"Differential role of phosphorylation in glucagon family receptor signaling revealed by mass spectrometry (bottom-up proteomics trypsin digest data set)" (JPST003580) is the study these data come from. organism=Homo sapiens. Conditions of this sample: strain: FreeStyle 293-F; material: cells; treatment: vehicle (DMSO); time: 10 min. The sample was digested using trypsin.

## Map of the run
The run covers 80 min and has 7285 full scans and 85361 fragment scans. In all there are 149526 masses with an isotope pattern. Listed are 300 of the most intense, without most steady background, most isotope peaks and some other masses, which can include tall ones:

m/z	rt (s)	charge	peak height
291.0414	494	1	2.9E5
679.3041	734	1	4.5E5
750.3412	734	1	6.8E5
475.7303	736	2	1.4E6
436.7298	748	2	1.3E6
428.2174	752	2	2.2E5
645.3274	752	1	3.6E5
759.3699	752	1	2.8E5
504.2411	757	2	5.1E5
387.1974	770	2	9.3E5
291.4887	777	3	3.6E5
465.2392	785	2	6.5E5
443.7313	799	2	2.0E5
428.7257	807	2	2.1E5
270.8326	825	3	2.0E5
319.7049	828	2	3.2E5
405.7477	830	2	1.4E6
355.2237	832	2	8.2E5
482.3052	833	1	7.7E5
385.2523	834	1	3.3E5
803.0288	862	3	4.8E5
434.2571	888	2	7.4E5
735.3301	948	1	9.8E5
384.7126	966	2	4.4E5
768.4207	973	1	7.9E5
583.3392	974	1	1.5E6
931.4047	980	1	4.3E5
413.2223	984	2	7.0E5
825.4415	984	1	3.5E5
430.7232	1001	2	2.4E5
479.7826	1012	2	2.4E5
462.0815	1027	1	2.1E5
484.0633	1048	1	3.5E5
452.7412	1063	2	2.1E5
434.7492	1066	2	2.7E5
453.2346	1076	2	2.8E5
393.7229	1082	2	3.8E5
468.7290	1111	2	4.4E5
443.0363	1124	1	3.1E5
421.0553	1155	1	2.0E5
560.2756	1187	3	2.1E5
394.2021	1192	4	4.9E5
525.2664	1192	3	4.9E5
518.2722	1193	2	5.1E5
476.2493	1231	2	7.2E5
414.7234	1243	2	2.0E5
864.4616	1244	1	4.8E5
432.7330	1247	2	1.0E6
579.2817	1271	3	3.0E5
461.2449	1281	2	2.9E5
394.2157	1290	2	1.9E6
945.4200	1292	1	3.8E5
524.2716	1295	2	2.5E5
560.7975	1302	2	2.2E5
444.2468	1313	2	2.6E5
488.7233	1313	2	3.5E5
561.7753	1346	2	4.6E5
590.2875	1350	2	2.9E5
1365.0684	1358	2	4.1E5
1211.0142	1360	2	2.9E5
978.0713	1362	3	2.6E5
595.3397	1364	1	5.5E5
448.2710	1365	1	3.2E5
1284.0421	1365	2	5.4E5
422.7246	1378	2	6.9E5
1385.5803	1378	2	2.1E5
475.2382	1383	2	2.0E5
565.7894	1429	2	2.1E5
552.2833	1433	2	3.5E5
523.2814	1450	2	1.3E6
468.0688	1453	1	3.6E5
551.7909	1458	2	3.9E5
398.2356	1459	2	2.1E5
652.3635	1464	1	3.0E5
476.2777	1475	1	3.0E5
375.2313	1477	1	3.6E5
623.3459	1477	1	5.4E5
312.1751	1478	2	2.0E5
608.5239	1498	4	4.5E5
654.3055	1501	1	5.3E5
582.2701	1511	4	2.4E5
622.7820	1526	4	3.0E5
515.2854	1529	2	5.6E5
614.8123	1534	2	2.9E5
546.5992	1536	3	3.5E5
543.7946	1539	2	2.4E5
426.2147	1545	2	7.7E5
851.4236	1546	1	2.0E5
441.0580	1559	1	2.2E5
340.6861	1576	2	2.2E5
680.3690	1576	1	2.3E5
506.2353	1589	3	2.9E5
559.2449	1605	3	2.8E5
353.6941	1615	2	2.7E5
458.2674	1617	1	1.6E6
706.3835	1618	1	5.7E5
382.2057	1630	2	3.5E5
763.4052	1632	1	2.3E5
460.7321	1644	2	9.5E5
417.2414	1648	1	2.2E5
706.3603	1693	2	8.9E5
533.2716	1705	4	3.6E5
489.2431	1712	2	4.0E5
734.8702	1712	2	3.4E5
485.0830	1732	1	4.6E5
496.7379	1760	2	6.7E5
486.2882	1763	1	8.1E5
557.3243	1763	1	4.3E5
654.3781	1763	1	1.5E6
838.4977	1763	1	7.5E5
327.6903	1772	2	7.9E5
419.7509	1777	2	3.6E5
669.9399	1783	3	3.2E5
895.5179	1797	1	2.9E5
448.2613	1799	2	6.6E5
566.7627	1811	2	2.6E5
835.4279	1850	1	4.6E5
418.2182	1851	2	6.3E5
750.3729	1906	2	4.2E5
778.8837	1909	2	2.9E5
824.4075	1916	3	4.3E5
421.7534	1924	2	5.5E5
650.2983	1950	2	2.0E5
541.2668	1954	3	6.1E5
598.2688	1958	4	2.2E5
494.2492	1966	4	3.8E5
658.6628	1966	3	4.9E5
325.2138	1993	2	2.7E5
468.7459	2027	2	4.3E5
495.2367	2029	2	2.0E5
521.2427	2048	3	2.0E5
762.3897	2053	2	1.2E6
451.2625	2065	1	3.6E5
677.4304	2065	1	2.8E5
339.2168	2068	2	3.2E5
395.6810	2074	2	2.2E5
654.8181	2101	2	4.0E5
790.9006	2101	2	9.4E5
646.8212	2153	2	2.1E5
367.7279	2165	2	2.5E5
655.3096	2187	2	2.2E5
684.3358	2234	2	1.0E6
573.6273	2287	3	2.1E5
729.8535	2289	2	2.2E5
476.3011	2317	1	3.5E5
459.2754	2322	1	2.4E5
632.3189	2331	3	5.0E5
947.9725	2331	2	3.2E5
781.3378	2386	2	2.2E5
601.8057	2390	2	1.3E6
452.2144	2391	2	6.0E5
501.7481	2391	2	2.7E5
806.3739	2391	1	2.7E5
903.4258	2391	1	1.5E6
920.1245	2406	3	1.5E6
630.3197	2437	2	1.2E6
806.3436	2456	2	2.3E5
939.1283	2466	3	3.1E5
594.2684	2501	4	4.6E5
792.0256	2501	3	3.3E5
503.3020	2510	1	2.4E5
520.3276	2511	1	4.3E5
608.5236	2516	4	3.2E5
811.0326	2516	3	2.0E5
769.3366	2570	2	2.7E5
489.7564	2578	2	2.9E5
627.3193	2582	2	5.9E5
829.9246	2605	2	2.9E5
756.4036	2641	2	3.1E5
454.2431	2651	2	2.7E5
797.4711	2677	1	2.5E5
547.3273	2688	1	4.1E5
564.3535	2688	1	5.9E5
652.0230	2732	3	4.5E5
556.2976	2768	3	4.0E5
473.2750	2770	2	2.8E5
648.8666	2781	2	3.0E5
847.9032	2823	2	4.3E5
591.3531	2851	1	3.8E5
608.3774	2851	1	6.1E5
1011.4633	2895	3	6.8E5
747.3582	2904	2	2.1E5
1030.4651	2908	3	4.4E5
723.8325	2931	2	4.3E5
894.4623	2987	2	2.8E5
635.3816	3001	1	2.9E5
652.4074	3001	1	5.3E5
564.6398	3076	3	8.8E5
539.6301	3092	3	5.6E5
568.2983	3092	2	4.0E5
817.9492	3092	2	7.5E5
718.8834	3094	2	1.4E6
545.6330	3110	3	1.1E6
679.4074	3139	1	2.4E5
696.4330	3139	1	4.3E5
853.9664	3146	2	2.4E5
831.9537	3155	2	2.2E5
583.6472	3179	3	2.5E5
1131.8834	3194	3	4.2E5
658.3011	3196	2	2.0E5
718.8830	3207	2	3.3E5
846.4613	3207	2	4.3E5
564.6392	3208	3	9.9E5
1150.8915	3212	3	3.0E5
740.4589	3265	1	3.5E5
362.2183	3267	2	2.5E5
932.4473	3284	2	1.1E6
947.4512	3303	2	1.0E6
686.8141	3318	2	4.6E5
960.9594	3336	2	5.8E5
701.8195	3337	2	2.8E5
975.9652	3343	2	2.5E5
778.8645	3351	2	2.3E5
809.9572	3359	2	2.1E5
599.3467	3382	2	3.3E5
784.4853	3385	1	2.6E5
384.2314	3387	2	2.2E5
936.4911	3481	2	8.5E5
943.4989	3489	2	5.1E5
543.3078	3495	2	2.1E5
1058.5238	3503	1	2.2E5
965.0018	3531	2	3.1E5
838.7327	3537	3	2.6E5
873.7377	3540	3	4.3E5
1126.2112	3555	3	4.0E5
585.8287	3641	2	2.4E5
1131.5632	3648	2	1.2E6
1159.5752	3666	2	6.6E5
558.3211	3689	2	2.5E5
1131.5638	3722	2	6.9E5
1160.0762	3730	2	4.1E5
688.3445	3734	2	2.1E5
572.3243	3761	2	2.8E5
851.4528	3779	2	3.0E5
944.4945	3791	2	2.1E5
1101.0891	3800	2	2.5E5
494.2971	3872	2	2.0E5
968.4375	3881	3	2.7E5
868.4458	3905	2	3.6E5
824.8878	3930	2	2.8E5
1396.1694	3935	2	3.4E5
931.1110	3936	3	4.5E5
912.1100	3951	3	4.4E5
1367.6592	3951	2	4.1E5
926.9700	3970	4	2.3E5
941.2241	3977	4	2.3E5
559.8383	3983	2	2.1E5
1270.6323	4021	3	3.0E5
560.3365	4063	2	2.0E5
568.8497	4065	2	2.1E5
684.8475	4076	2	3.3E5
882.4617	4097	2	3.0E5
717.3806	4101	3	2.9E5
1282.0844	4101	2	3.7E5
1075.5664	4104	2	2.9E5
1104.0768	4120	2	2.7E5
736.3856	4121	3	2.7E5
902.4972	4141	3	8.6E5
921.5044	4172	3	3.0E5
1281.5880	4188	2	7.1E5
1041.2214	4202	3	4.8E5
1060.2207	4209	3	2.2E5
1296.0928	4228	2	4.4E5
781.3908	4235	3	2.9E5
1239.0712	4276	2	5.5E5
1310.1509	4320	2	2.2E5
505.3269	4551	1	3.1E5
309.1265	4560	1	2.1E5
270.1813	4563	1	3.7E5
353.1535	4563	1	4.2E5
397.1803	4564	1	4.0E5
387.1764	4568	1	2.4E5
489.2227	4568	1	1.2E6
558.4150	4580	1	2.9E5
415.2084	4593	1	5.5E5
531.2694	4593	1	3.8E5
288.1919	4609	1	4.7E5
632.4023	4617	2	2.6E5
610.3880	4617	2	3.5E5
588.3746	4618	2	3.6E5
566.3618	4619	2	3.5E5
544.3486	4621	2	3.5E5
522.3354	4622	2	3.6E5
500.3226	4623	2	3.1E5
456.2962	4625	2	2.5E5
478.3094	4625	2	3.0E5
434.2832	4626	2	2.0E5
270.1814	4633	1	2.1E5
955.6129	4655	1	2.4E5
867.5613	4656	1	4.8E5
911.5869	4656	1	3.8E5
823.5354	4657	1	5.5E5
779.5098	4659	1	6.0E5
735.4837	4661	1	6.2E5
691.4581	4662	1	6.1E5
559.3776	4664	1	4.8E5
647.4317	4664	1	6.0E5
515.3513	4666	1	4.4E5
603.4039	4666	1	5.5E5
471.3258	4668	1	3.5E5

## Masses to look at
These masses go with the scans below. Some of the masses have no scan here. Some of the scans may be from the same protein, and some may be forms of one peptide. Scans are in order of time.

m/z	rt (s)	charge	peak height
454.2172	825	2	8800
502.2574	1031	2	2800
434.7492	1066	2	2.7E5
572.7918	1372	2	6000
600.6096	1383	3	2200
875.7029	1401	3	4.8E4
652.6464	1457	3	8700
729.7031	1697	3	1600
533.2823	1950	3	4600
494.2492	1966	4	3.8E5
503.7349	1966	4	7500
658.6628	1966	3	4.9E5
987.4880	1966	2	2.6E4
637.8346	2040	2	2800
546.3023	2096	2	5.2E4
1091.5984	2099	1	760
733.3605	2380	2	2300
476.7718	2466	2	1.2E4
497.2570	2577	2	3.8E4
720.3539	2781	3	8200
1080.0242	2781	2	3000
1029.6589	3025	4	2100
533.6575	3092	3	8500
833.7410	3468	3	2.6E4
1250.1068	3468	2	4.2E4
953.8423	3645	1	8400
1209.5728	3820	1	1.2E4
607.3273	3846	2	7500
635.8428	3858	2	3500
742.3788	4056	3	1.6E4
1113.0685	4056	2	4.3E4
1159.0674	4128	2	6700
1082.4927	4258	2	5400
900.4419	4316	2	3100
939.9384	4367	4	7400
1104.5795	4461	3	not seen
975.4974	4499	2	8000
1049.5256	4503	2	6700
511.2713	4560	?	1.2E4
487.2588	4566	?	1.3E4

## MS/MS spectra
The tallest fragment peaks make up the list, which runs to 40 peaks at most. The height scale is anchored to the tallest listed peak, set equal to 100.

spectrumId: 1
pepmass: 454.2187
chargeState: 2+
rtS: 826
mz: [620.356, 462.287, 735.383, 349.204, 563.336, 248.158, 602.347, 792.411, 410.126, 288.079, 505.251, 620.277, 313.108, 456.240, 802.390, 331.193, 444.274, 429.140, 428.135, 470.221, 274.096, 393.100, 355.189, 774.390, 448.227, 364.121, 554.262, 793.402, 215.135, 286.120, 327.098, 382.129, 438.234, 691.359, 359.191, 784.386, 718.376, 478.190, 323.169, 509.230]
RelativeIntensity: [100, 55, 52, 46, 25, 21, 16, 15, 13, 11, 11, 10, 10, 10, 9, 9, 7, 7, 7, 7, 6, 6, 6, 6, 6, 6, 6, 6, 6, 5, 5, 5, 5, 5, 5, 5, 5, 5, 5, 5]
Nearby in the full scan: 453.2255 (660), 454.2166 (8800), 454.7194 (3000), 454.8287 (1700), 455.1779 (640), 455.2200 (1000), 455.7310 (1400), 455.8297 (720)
Proposed sequence: DGDGTITTK, 99%
Fragment annotation: 248.158: y2+ | 349.204: y3+ | 462.287: y4+ | 563.336: y5+ | 620.356: y6+ | 735.383: y7+ | 792.411: y8+ | 288.079: b3+ | 331.193: y3-H2O+ | 444.274: y4-H2O+ | 602.347: y6-H2O+ | 359.191: y7-H2O++ | 774.390: y8-H2O+ | 428.135: b5-H2O+

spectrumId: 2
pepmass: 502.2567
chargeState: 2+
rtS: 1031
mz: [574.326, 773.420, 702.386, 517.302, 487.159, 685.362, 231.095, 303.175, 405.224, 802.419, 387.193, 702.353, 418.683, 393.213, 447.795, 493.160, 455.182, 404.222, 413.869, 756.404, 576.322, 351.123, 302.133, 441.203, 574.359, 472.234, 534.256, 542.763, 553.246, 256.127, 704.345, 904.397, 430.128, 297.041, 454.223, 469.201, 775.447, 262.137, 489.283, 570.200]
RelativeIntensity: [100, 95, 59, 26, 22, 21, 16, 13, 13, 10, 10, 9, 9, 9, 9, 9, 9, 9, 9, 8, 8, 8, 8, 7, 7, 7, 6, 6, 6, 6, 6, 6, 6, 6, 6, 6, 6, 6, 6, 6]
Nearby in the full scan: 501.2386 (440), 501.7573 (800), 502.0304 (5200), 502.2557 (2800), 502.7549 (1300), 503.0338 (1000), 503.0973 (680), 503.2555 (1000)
Proposed sequence: TEAQGITGAR, 99%
Fragment annotation: 303.175: y3+ | 404.222: y4+ | 517.302: y5+ | 574.326: y6+ | 702.386: y7+ | 773.420: y8+ | 231.095: b2+ | 302.133: b3+ | 387.193: y4-NH3+ | 685.362: y7-NH3+ | 469.201: b5-H2O+

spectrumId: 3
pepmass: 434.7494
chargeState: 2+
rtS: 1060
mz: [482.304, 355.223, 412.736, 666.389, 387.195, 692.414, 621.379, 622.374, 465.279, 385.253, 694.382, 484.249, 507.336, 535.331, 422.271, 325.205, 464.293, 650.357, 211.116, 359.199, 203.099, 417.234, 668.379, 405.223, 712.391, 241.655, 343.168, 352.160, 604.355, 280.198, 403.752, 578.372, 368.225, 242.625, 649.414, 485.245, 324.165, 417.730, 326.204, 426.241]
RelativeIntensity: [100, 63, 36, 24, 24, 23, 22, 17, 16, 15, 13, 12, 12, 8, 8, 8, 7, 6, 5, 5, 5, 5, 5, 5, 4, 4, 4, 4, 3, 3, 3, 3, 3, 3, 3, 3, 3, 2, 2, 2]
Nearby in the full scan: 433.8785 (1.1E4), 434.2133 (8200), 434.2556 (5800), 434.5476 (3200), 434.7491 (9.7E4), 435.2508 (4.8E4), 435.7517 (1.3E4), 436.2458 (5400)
Proposed sequence: (ac)-TRSPPLR, 65% or (ac)-TSRPPLR, 5% or something else, 30%
These differ by one swap of neighbours.
Fragment annotation, assuming the first: 385.253: y3+ | 482.304: y4+ | 241.655: y4++ | 387.195: b3+ | 484.249: b4+ | 242.625: b4++ | 694.382: b6+ | 368.225: y3-NH3+ | 464.293: y4-H2O+ | 465.279: y4-NH3+ | 359.199: a3+ | 666.389: a6+ | 426.241: precursor-NH3++

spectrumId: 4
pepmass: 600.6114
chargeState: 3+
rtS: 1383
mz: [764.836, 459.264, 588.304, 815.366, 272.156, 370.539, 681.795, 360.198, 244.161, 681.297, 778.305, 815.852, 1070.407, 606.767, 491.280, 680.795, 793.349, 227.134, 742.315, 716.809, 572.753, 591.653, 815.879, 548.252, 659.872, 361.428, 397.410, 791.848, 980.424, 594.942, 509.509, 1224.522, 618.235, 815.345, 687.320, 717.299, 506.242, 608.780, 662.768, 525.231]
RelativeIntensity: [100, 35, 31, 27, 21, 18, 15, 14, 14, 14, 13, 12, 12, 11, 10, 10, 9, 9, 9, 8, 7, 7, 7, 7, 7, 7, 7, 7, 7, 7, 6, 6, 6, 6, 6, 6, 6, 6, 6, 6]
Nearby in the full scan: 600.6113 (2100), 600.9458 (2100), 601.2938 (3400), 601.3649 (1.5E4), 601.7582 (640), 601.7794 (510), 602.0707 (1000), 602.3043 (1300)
Proposed sequence: (cam)-ITPAHDQNDYEVGQR, 85% or something else, 15%
Fragment annotation: 360.198: y3+ | 459.264: y4+ | 588.304: y5+ | 980.424: y8+ | 680.795: y11++ | 764.836: y13++ | 815.366: y14++ | 272.156: b2+ | 525.231: b9++ | 606.767: b10++ | 662.768: b11-NH3++ | 244.161: a2+ | 594.942: precursor-NH3+++ | 681.297: y11++ isotope | 681.795: y11++ 2nd isotope

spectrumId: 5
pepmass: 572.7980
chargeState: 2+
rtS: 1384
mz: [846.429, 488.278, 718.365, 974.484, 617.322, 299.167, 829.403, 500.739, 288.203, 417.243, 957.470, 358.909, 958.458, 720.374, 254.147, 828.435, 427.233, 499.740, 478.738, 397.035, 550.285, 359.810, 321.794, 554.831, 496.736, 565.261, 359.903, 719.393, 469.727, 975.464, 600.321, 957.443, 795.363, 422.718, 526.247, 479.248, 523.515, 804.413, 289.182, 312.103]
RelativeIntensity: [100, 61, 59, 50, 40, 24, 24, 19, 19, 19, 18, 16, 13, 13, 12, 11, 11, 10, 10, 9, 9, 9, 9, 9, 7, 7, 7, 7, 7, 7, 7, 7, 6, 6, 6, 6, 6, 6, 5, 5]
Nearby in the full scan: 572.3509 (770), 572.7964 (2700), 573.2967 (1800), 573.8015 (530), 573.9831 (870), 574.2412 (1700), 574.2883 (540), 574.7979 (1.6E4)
Proposed sequence: (cam)-LQQTEAELR, 90%
Fragment annotation: 288.203: y2+ | 417.243: y3+ | 488.278: y4+ | 617.322: y5+ | 718.365: y6+ | 846.429: y7+ | 974.484: y8+ | 299.167: b2+ | 427.233: b3+ | 828.435: y7-H2O+ | 829.403: y7-NH3+ | 957.470: y8-NH3+ | 478.738: y8-H2O++

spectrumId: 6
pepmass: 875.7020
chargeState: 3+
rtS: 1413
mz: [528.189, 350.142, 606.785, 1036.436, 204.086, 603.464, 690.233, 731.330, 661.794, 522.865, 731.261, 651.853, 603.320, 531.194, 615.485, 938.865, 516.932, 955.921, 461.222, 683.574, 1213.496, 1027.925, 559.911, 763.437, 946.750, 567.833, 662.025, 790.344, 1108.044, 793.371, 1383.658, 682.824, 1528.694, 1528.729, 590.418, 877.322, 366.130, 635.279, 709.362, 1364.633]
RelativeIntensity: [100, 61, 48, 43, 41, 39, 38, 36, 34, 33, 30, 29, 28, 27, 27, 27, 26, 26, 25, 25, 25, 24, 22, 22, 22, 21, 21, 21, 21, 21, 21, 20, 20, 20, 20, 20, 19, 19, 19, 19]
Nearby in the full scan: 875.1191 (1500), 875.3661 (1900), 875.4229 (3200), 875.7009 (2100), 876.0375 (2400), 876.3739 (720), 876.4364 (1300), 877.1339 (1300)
Proposed sequence: no reliable match

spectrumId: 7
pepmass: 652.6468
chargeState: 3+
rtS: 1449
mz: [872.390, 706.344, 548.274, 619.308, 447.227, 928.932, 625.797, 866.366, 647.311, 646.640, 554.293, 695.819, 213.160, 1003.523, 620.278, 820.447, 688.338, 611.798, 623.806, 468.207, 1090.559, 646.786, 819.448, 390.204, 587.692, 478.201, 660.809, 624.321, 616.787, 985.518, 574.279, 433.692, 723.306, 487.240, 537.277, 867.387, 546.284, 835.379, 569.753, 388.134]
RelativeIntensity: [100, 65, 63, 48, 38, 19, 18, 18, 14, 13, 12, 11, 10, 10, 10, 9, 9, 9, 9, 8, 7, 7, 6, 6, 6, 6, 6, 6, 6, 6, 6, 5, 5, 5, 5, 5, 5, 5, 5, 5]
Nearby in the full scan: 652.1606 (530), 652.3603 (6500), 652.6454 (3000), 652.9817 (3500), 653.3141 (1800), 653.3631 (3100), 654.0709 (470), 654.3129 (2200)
Proposed sequence: VLGQLH(cam)GGPSSC(cam)SATGTNR, 70% or something else, 30%
Fragment annotation: 390.204: y3+ | 447.227: y4+ | 548.274: y5+ | 619.308: y6+ | 706.344: y7+ | 866.366: y8+ | 433.692: y8++ | 723.306: y14++ | 872.390: y17++ | 928.932: y18++ | 213.160: b2+ | 819.448: b8+ | 1003.523: b10+ | 1090.559: b11+ | 625.797: b12++ | 688.338: y7-H2O+ | 468.207: y9-H2O++ | 985.518: b10-H2O+ | 537.277: b11-NH3++ | 616.787: b12-H2O++ | 660.809: b13-NH3++ | 695.819: b14-H2O++ | 646.640: precursor-H2O+++

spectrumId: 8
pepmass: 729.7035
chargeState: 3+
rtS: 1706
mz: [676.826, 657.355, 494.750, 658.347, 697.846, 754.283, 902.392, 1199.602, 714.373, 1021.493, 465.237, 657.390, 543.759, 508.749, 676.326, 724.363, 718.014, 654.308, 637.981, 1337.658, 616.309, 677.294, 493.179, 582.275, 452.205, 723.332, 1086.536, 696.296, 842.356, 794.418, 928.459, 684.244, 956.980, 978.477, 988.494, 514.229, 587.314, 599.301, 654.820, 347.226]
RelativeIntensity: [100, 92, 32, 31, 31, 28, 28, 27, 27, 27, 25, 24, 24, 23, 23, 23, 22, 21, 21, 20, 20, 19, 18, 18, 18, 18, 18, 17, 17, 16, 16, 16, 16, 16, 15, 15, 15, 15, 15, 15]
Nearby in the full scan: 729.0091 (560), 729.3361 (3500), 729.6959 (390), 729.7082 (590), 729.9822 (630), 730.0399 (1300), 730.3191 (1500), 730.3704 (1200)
Proposed sequence: RDQNYPGAIAIH(cam)HPNVAEK, 40% or something else, 60%
Fragment annotation: 657.355: y6+ | 794.418: y7+ | 988.494: y8+ | 494.750: y8++ | 514.229: b4+ | 677.294: b5+ | 1086.536: b10+ | 543.759: b10++ | 1199.602: b11+

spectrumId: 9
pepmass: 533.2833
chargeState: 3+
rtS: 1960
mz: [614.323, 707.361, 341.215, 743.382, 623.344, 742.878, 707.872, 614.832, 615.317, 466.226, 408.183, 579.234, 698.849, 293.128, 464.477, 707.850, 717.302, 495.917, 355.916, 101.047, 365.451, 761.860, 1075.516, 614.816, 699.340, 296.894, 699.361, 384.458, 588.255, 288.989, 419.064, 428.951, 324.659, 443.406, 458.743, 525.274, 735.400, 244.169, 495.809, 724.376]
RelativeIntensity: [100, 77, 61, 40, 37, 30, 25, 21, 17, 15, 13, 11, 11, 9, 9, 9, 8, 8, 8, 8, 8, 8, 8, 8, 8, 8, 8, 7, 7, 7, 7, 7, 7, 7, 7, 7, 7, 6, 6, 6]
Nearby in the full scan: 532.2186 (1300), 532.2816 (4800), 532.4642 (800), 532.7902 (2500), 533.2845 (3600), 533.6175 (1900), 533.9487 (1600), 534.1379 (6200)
Proposed sequence: LSWFQQK(cam)PGQPPK, 35% or something else, 65%
Fragment annotation: 341.215: y3+ | 623.344: y6+ | 699.361: y11++ | 742.878: y12++ | 743.382: y12++ isotope

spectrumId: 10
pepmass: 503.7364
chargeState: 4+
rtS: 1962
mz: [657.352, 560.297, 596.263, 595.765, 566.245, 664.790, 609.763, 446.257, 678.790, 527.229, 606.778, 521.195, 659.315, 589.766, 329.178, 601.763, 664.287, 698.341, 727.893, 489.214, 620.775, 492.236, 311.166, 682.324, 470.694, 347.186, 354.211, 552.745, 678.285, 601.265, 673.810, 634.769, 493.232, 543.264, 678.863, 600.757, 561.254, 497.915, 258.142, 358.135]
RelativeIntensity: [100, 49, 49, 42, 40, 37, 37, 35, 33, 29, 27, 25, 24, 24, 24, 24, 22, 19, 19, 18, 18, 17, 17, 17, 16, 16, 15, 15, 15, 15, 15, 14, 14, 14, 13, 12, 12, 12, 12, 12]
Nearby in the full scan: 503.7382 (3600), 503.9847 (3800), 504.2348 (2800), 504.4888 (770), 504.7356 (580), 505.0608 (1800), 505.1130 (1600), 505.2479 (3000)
Proposed sequence: none found

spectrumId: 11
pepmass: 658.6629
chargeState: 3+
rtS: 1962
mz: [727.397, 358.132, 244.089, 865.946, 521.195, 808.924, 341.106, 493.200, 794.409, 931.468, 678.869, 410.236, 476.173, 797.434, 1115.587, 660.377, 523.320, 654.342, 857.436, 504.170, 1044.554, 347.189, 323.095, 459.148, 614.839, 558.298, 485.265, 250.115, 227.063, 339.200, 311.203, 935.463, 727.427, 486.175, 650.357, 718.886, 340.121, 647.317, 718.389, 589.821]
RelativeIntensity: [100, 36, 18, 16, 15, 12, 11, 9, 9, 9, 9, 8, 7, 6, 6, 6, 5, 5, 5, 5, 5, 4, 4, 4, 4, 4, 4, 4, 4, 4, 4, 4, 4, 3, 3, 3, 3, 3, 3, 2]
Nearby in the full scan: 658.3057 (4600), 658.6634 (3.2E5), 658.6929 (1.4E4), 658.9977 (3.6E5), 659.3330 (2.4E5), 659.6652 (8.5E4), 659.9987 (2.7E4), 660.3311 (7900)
Proposed sequence: DQNYPGAIAIHHPNVAEK, 99%
Fragment annotation: 347.189: y3+ | 794.409: y7+ | 931.468: y8+ | 1044.554: y9+ | 1115.587: y10+ | 558.298: y10++ | 614.839: y11++ | 650.357: y12++ | 678.869: y13++ | 727.397: y14++ | 808.924: y15++ | 865.946: y16++ | 244.089: b2+ | 358.132: b3+ | 521.195: b4+ | 718.389: y14-H2O++ | 718.886: y14-NH3++ | 857.436: y16-NH3++ | 227.063: b2-NH3+ | 340.121: b3-H2O+ | 341.106: b3-NH3+ | 504.170: b4-NH3+ | 493.200: a4+ | 339.200: int(PGAI) | 410.236: int(PGAIA) | 523.320: int(PGAIAI)

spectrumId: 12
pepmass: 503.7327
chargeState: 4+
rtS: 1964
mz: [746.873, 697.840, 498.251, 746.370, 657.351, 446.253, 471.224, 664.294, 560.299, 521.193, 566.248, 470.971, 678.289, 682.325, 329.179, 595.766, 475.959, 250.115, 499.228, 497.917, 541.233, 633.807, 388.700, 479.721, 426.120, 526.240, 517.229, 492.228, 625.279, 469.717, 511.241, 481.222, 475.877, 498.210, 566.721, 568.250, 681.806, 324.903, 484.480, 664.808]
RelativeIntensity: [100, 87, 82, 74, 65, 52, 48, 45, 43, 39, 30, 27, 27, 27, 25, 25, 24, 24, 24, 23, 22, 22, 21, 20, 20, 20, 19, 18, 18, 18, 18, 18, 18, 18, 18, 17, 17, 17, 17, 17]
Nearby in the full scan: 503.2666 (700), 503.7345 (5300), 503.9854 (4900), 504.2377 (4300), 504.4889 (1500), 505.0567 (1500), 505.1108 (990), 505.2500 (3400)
Proposed sequence: unassigned

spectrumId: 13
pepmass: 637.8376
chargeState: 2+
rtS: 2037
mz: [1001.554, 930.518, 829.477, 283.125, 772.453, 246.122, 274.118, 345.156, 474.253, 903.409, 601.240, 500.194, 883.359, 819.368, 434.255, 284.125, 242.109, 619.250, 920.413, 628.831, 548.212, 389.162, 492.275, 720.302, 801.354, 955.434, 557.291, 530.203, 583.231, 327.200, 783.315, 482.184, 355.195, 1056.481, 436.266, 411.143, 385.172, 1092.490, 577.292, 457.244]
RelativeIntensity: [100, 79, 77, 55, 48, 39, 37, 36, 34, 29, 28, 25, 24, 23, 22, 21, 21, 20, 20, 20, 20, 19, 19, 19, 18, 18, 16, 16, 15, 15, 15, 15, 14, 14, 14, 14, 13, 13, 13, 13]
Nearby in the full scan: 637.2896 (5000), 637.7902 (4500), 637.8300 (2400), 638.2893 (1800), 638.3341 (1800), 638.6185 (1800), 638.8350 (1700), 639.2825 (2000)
Proposed sequence: C(cam)LATGPGIASTVK, 90%
Fragment annotation: 434.255: y4+ | 772.453: y8+ | 829.477: y9+ | 930.518: y10+ | 1001.554: y11+ | 274.118: b2+ | 345.156: b3+ | 457.244: y10-NH3++ | 492.275: y11-H2O++ | 246.122: a2+ | 628.831: precursor-H2O++

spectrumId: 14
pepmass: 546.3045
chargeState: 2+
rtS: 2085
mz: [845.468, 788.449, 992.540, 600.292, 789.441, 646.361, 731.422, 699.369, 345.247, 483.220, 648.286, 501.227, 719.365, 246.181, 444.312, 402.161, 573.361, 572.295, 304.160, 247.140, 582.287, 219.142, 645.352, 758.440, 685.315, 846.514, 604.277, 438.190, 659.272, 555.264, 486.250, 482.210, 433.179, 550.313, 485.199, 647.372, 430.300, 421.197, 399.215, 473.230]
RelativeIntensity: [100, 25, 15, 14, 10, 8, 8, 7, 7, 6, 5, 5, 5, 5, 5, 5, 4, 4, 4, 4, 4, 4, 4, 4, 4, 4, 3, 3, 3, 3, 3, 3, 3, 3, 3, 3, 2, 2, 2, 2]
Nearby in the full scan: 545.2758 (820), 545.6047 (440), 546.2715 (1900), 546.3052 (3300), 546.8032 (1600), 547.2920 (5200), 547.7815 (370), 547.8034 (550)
Proposed sequence: VFGGGTEVVVK, 99%
Fragment annotation: 246.181: y2+ | 345.247: y3+ | 444.312: y4+ | 573.361: y5+ | 731.422: y7+ | 788.449: y8+ | 845.468: y9+ | 992.540: y10+ | 247.140: b2+ | 304.160: b3+ | 648.286: b7+

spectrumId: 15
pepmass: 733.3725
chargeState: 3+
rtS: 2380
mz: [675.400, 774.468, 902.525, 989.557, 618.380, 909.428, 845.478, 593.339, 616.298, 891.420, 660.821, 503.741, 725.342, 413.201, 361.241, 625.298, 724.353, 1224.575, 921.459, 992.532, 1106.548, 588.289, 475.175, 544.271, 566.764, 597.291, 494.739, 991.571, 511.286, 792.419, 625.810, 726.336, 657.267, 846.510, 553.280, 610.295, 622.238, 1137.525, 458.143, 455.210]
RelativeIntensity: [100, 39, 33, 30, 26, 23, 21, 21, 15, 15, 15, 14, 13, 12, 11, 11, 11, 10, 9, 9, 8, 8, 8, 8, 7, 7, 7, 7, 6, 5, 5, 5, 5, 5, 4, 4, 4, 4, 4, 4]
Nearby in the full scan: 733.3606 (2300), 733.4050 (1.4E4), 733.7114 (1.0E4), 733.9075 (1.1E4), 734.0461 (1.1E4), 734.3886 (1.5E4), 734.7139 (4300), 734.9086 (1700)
Proposed sequence: AVMTSIKQLSSEELEQFQK as its M+2 isotope, 55% or AVMTSIKQ(deam)LSSEELEQFQK as its M+1 isotope, 5% or something else, 40%
Either deamidation, or the instrument picked a heavier isotope.
Fragment annotation, assuming the first: 792.419: y6+ | 921.459: y7+ | 1137.525: y9+ | 1224.575: y10+ | 660.821: y11-NH3++ | 724.353: y12-H2O++

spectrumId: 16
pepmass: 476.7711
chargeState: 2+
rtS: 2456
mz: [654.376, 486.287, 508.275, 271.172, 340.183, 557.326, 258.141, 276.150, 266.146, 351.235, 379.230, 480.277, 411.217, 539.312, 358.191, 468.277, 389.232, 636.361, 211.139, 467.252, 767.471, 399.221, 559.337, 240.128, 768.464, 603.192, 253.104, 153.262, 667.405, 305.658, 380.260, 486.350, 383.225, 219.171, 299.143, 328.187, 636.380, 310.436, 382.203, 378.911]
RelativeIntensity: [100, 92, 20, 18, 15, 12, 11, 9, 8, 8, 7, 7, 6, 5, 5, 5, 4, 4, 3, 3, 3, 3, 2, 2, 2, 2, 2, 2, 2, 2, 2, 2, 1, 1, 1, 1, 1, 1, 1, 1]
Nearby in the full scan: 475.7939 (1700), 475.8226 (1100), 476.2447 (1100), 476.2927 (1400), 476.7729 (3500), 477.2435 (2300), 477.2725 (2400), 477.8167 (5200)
Proposed sequence: none found

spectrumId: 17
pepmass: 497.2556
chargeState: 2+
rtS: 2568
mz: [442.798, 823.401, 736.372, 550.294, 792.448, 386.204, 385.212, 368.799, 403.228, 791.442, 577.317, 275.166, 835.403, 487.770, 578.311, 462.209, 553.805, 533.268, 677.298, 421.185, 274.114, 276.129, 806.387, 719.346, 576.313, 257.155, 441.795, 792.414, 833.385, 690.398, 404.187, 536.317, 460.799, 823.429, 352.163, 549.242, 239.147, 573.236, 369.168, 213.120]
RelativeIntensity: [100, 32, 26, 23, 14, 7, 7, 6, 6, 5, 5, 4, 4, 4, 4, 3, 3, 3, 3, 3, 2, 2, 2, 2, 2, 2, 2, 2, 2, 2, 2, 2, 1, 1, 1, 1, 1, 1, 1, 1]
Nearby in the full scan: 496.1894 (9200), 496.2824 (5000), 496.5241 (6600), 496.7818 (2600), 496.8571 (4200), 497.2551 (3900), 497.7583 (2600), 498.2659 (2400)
Proposed sequence: EKQMSSRK, 70% or something else, 30%
Fragment annotation: 239.147: y4++ | 736.372: y6+ | 386.204: b3+ | 719.346: y6-NH3+

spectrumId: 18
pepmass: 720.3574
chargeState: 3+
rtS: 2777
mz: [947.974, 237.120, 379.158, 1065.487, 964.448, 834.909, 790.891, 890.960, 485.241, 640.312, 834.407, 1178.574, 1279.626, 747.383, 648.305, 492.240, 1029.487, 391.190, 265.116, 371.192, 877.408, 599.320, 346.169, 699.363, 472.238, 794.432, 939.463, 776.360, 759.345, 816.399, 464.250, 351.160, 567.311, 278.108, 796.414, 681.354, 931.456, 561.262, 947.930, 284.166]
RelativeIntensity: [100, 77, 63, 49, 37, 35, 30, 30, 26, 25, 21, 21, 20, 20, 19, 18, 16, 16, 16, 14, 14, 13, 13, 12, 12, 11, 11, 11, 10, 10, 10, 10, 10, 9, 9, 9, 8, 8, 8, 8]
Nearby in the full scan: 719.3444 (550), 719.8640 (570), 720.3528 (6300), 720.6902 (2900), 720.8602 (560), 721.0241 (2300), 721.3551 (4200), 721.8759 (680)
Proposed sequence: TYNLSSTLTLTSTQYNSHK, 99%
Fragment annotation: 284.166: y2+ | 485.241: y4+ | 648.305: y5+ | 776.360: y6+ | 877.408: y7+ | 964.448: y8+ | 1065.487: y9+ | 1178.574: y10+ | 1279.626: y11+ | 640.312: y11++ | 747.383: y13++ | 790.891: y14++ | 834.407: y15++ | 890.960: y16++ | 947.974: y17++ | 1029.487: y18++ | 265.116: b2+ | 379.158: b3+ | 492.240: b4+ | 759.345: y6-NH3+ | 939.463: y17-NH3++ | 561.262: b5-H2O+ | 237.120: a2+ | 351.160: a3+ | 464.250: a4+ | 834.909: y15++ isotope

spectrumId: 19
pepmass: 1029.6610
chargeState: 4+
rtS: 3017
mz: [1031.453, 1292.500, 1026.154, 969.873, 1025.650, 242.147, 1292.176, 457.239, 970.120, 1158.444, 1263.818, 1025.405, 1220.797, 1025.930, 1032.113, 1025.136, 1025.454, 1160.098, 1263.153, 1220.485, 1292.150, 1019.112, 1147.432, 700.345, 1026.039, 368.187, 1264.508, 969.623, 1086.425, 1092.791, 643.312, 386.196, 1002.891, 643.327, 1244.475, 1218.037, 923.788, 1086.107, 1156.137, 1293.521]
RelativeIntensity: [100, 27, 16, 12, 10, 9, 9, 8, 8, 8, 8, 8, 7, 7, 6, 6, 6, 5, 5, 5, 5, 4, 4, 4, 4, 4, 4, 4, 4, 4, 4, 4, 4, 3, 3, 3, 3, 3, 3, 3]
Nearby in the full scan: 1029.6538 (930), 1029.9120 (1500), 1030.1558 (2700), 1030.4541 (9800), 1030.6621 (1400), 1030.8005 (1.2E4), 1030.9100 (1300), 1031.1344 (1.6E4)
Proposed sequence: LQSGAWGC(cam)C(cam)PFTQAVC(cam)C(cam)EDH(cam)IHC(cam)C(cam)PAGFTC(cam)DTQK, 15% or LQSGAWGC(cam)C(cam)PFTQAVC(cam)C(cam)EDHIH(cam)C(cam)C(cam)PAGFTC(cam)DTQK, 15% or something else, 70%
The peaks do not settle the modification site.
Fragment annotation, assuming the first: 1086.107: y26+++ | 1158.444: y28+++ | 1220.485: y29+++ | 1263.153: y31+++ | 1292.176: y32+++ | 242.147: b2+ | 386.196: b4+ | 457.239: b5+ | 643.327: b6+ | 700.345: b7+ | 1264.508: b11+ | 368.187: b4-H2O+ | 1025.405: precursor-NH3++++ | 1025.650: precursor-NH3++++ isotope | 1292.500: y32+++ isotope

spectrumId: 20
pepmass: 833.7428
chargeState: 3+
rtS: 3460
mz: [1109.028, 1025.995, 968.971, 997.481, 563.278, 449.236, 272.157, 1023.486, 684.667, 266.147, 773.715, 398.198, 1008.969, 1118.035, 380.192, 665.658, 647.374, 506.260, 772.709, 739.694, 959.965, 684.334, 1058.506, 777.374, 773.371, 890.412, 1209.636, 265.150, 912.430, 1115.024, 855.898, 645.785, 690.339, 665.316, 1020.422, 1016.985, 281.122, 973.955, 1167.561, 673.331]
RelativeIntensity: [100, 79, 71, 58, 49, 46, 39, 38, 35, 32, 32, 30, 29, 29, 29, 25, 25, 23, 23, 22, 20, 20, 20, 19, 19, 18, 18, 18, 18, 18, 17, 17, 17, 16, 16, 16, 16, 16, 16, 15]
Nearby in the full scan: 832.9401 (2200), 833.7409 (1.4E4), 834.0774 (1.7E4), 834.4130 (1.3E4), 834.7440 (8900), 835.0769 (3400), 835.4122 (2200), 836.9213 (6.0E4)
Proposed sequence: TVAPSTC(cam)SKPTC(cam)PPPELLGGPSVF, 90%
Fragment annotation: 265.150: y2+ | 449.236: y4+ | 506.260: y5+ | 563.278: y6+ | 1209.636: y12+ | 272.157: b3+ | 645.785: b12++ | 855.898: b16++ | 912.430: b17++ | 968.971: b18++ | 997.481: b19++ | 1025.995: b20++ | 1118.035: b22++ | 1167.561: b23++ | 959.965: b18-H2O++ | 1016.985: b20-H2O++ | 1109.028: b22-H2O++ | 647.374: int(PPPELL)

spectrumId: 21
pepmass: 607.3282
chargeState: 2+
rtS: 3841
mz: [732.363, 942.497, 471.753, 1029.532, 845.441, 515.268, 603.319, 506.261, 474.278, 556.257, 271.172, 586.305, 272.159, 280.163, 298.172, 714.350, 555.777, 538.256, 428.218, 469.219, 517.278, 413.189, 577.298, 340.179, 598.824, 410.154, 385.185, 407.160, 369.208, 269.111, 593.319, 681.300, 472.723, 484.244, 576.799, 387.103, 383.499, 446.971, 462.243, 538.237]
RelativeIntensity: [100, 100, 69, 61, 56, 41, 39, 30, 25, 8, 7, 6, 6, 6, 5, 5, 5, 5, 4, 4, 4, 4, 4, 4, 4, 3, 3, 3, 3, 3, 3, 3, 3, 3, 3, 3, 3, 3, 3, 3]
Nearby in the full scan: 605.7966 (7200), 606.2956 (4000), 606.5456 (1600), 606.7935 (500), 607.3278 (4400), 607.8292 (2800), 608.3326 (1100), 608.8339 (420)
Proposed sequence: ALSPLEEWLR, 99%
Fragment annotation: 474.278: y3+ | 603.319: y4+ | 732.363: y5+ | 845.441: y6+ | 942.497: y7+ | 471.753: y7++ | 1029.532: y8+ | 515.268: y8++ | 272.159: b3+ | 369.208: b4+ | 271.172: y2-NH3+ | 714.350: y5-H2O+ | 506.261: y8-H2O++ | 593.319: b6-H2O+ | 280.163: int(LSP-H2O) | 298.172: int(LSP)

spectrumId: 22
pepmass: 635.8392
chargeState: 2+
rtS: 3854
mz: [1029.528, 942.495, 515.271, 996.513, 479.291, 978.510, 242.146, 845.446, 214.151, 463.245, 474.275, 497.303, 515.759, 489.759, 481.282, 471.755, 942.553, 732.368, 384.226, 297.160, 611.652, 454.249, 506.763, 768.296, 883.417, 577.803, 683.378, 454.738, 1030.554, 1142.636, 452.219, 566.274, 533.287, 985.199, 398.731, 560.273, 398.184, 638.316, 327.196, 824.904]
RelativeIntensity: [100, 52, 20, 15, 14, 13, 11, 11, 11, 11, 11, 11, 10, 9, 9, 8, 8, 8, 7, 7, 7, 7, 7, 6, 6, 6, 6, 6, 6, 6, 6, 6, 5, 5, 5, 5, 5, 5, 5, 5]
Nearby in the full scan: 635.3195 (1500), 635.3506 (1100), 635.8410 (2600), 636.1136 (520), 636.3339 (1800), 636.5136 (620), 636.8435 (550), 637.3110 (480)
Against scan 21, the neutral mass is about 57.02 Da heavier. Shared peaks include that scan's y3+, y5+, y6+, y7+, y7++, y8+ and y8++.
Proposed sequence: (cam)-ALSPLEEWLR, 75% or something else, 25%
Fragment annotation: 474.275: y3+ | 732.368: y5+ | 845.446: y6+ | 942.495: y7+ | 471.755: y7++ | 1029.528: y8+ | 515.271: y8++ | 1142.636: y9+ | 242.146: b2+ | 463.245: y7-NH3++ | 506.763: y8-NH3++ | 214.151: a2+

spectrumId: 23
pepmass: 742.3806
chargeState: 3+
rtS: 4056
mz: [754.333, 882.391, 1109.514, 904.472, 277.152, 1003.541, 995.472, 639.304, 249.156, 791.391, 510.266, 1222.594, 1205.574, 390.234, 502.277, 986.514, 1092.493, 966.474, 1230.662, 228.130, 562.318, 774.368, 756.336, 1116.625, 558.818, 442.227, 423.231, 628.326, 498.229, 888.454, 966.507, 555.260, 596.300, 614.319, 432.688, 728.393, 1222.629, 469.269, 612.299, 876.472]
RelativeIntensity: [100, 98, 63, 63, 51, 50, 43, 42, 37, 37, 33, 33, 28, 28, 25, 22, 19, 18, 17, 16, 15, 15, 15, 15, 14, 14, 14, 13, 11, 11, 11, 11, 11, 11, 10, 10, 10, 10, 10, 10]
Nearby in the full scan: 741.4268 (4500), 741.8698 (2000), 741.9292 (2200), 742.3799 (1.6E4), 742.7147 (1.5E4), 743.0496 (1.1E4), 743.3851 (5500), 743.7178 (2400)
Proposed sequence: IYLTADNLVLNLQDESFTR, 99%
Fragment annotation: 423.231: y3+ | 510.266: y4+ | 639.304: y5+ | 754.333: y6+ | 882.391: y7+ | 995.472: y8+ | 1109.514: y9+ | 555.260: y9++ | 1222.594: y10+ | 277.152: b2+ | 390.234: b3+ | 562.318: b5+ | 791.391: b7+ | 904.472: b8+ | 1003.541: b9+ | 1116.625: b10+ | 1230.662: b11+ | 432.688: y7-H2O++ | 1092.493: y9-NH3+ | 1205.574: y10-NH3+ | 966.474: y17-NH3++ | 774.368: b7-NH3+ | 986.514: b9-NH3+ | 249.156: a2+ | 876.472: a8+ | 442.227: int(DNLV)

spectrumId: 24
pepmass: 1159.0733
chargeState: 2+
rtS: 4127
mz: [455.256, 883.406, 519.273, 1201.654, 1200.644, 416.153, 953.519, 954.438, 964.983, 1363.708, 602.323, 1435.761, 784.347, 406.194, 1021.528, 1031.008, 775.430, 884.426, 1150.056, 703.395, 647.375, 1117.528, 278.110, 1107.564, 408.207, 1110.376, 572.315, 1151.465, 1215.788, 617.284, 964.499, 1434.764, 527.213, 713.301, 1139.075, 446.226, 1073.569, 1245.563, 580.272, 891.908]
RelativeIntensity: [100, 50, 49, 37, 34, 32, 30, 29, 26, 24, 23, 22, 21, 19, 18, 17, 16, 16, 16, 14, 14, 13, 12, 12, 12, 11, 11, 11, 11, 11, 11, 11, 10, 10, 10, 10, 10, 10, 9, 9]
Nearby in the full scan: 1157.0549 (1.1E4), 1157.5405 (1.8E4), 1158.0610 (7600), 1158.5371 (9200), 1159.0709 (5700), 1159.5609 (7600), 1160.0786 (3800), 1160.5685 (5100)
Proposed sequence: (cam)-SINPDEAVAYGAAVQAAILSGDK, 35% or something else, 65%
Fragment annotation: 406.194: y4+ | 519.273: y5+ | 703.395: y7+ | 572.315: y12++ | 1200.644: y13+ | 1363.708: y14+ | 1434.764: y15+ | 713.301: b6+ | 784.347: b7+ | 883.406: b8+ | 954.438: b9+ | 1117.528: b10+ | 1245.563: b12+ | 964.499: y20-H2O++ | 964.983: y20-NH3++ | 1150.056: precursor-H2O++ | 1201.654: y13+ isotope

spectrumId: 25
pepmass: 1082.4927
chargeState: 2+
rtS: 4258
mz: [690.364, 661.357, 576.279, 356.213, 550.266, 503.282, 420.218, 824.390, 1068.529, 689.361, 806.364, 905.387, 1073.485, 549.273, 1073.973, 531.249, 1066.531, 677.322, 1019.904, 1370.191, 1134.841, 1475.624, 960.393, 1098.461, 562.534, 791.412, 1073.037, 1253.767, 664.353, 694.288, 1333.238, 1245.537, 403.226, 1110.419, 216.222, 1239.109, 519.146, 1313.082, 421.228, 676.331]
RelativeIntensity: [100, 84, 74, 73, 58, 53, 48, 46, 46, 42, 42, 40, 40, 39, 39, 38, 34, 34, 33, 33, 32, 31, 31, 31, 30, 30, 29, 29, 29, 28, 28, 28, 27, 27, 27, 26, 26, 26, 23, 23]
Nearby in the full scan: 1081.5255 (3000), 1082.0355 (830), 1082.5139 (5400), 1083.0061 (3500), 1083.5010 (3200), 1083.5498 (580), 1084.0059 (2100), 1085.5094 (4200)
Proposed sequence: ILEFWTEFNC(cam)FQEC(cam)LK, 99%
Fragment annotation: 420.218: y3+ | 549.273: y4+ | 677.322: y5+ | 824.390: y6+ | 1098.461: y8+ | 1245.537: y9+ | 1475.624: y11+ | 356.213: b3+ | 503.282: b4+ | 689.361: b5+ | 1066.531: b8+ | 531.249: y4-H2O+ | 960.393: y14-H2O++ | 1073.485: precursor-H2O++ | 1073.973: precursor-NH3++ | 576.279: int(LEFW)

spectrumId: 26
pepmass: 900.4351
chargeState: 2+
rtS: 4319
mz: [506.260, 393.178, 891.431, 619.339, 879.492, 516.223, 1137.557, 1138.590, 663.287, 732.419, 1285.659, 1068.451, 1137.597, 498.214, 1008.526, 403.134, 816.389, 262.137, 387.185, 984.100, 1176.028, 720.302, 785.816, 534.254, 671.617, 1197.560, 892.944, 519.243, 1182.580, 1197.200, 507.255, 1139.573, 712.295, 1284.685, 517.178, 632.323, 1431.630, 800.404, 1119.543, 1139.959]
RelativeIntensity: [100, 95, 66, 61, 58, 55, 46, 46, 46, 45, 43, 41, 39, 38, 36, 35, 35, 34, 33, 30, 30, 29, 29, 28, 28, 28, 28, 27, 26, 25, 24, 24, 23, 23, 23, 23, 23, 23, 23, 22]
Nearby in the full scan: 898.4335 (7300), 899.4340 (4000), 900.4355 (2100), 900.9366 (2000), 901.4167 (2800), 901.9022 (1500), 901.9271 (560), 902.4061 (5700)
Proposed sequence: IGSEEFEEFLLLMDK, 99%
Fragment annotation: 262.137: y2+ | 393.178: y3+ | 506.260: y4+ | 619.339: y5+ | 732.419: y6+ | 879.492: y7+ | 1008.526: y8+ | 1137.597: y9+ | 387.185: b4+ | 516.223: b5+ | 663.287: b6+ | 1068.451: b9+ | 1119.543: y9-H2O+ | 498.214: b5-H2O+ | 891.431: precursor-H2O++ | 519.243: int(EEFL)

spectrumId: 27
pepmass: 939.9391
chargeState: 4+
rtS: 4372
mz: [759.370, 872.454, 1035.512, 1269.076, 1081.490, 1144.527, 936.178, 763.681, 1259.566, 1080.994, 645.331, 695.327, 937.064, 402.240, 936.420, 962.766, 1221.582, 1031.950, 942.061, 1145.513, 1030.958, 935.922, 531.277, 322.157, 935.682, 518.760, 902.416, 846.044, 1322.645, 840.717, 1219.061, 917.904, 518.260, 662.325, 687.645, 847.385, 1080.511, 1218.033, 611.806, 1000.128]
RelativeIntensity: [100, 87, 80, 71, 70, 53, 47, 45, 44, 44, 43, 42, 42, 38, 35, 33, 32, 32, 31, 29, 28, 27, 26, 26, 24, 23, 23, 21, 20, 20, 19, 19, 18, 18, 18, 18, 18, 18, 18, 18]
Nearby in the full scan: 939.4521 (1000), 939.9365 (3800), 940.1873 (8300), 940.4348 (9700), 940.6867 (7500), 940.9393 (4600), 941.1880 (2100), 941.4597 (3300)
Proposed sequence: unassigned

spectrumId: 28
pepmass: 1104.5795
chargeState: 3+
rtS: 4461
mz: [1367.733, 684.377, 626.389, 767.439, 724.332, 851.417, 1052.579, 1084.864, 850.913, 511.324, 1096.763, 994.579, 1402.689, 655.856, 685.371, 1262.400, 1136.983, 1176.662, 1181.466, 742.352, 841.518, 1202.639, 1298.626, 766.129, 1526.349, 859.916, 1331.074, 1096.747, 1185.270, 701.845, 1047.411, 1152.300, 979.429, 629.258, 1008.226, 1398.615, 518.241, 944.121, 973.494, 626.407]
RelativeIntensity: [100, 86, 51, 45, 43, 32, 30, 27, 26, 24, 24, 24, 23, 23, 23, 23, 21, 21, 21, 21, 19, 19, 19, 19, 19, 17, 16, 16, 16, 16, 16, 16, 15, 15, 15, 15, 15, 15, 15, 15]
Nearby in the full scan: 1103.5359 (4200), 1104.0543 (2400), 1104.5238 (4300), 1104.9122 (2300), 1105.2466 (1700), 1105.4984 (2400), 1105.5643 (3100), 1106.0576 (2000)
Proposed sequence: (cam)-AAVLVQQWVSYADTELIPAAC(cam)GATLPALGLR, 35% or something else, 65%
Fragment annotation: 626.407: y6+ | 1367.733: y14+ | 684.377: y14++ | 511.324: b5+ | 767.439: b7+ | 1052.579: b9+

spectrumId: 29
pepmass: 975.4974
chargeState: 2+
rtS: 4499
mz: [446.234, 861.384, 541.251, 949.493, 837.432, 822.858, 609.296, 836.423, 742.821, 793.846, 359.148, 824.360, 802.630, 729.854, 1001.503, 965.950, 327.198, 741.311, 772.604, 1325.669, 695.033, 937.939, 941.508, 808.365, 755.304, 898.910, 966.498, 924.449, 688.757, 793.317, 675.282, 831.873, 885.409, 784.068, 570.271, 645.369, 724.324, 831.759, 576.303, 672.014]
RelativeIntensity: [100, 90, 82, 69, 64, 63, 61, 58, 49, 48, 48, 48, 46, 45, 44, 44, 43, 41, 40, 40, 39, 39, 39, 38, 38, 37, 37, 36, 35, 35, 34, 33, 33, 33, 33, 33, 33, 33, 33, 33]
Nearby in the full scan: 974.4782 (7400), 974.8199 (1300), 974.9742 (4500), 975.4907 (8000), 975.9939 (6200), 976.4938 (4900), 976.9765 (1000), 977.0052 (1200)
Proposed sequence: DSGVVSLIETLLNYPSSR, 60% or something else, 40%
Fragment annotation: 446.234: y4+ | 609.296: y5+ | 836.423: y7+ | 1001.503: b10+ | 966.498: precursor-H2O++

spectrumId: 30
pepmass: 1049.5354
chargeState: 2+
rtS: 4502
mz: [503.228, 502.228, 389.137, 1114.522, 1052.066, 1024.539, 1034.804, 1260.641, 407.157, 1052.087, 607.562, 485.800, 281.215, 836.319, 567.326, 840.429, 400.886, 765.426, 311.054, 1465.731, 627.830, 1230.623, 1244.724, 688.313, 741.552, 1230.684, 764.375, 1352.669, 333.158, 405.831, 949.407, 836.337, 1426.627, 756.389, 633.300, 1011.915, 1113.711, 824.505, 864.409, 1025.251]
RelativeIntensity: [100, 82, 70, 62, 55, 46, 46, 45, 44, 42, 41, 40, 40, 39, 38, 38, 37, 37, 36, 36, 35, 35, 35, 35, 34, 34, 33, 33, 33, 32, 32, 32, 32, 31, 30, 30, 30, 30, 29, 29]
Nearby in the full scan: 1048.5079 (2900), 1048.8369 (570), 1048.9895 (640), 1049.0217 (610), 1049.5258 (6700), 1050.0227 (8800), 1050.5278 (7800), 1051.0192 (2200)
Proposed sequence: (cam)-DFSLILDDVAITELSFSR, 35% or something else, 65%
Fragment annotation: 1352.669: y12+ | 1465.731: y13+ | 407.157: b3+ | 502.228: b4-H2O+

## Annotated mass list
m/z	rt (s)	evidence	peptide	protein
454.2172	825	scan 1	DGDGTITTK	CALM1
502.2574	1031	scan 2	TEAQGITGAR	GPRASP2
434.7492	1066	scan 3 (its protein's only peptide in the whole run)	(ac)-TRSPPLR (uncertain)	PTCH2, if the peptide is right (rests on one peptide)
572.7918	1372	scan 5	(cam)-LQQTEAELR	VARS1
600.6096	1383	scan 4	(cam)-ITPAHDQNDYEVGQR	VARS1
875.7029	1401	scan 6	unknown	-
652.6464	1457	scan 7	VLGQLH(cam)GGPSSC(cam)SATGTNR (uncertain)	Protease 1 (P15636) of Achromobacter lyticus, a contaminant, if the peptide is right
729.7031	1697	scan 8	RDQNYPGAIAIH(cam)HPNVAEK (only a guess)	Protease 1 (P15636) of Achromobacter lyticus, a contaminant, if the peptide is right
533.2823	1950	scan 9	LSWFQQK(cam)PGQPPK (only a guess)	-
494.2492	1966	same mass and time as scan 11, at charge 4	DQNYPGAIAIHHPNVAEK	Protease 1 (P15636) of Achromobacter lyticus, a contaminant
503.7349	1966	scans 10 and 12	unknown	-
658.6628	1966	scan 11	DQNYPGAIAIHHPNVAEK	Protease 1 (P15636) of Achromobacter lyticus, a contaminant
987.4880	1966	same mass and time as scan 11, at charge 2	DQNYPGAIAIHHPNVAEK	Protease 1 (P15636) of Achromobacter lyticus, a contaminant
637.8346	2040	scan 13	C(cam)LATGPGIASTVK	FLNB
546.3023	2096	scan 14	VFGGGTEVVVK	-
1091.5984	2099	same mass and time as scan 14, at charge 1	VFGGGTEVVVK	-
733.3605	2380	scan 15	AVMTSIKQLSSEELEQFQK as its M+2 isotope (uncertain)	IARS1, if the peptide is right
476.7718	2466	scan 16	unknown	-
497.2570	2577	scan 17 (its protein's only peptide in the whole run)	EKQMSSRK (uncertain)	CHD2, if the peptide is right (rests on one peptide)
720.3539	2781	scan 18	TYNLSSTLTLTSTQYNSHK	-
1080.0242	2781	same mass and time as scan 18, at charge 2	TYNLSSTLTLTSTQYNSHK	-
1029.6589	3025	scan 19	LQSGAWGC(cam)C(cam)PFTQAVC(cam)C(cam)EDH(cam)IHC(cam)C(cam)PAGFTC(cam)DTQK (only a guess)	GRN, if the peptide is right
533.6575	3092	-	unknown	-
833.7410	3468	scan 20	TVAPSTC(cam)SKPTC(cam)PPPELLGGPSVF	-
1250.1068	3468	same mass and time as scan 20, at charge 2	TVAPSTC(cam)SKPTC(cam)PPPELLGGPSVF	-
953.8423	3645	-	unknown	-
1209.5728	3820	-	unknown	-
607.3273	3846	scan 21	ALSPLEEWLR	VARS1
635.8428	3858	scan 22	(cam)-ALSPLEEWLR (uncertain)	VARS1, if the peptide is right
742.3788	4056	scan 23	IYLTADNLVLNLQDESFTR	PHB2
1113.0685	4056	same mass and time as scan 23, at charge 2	IYLTADNLVLNLQDESFTR	PHB2
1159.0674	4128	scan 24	(cam)-SINPDEAVAYGAAVQAAILSGDK (only a guess)	HSPA8, if the peptide is right
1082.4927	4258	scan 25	ILEFWTEFNC(cam)FQEC(cam)LK	IARS1
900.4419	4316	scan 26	IGSEEFEEFLLLMDK	GPRASP2
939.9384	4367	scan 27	unknown	-
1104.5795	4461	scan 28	(cam)-AAVLVQQWVSYADTELIPAAC(cam)GATLPALGLR (only a guess)	VARS1, if the peptide is right
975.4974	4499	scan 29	DSGVVSLIETLLNYPSSR (uncertain)	GPRASP2 (or a close relative), if the peptide is right
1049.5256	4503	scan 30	(cam)-DFSLILDDVAITELSFSR (only a guess)	PHB2, if the peptide is right
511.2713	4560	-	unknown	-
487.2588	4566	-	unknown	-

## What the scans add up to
- Scans 2 and 26: 2 peptides of G-protein coupled receptor-associated sorting protein 2 (GPRASP2, Q96D09). These scans cover residues 88-97 and 593-607 of its 838 residues. Scan 29 may belong here too.
- Scans 4, 5 and 21: 3 peptides of Valine--tRNA ligase (VARS1, P26640). These scans cover residues 138-147, 592-606 and 1243-1251 of its 1264 residues. Scans 22 and 28 may belong here too.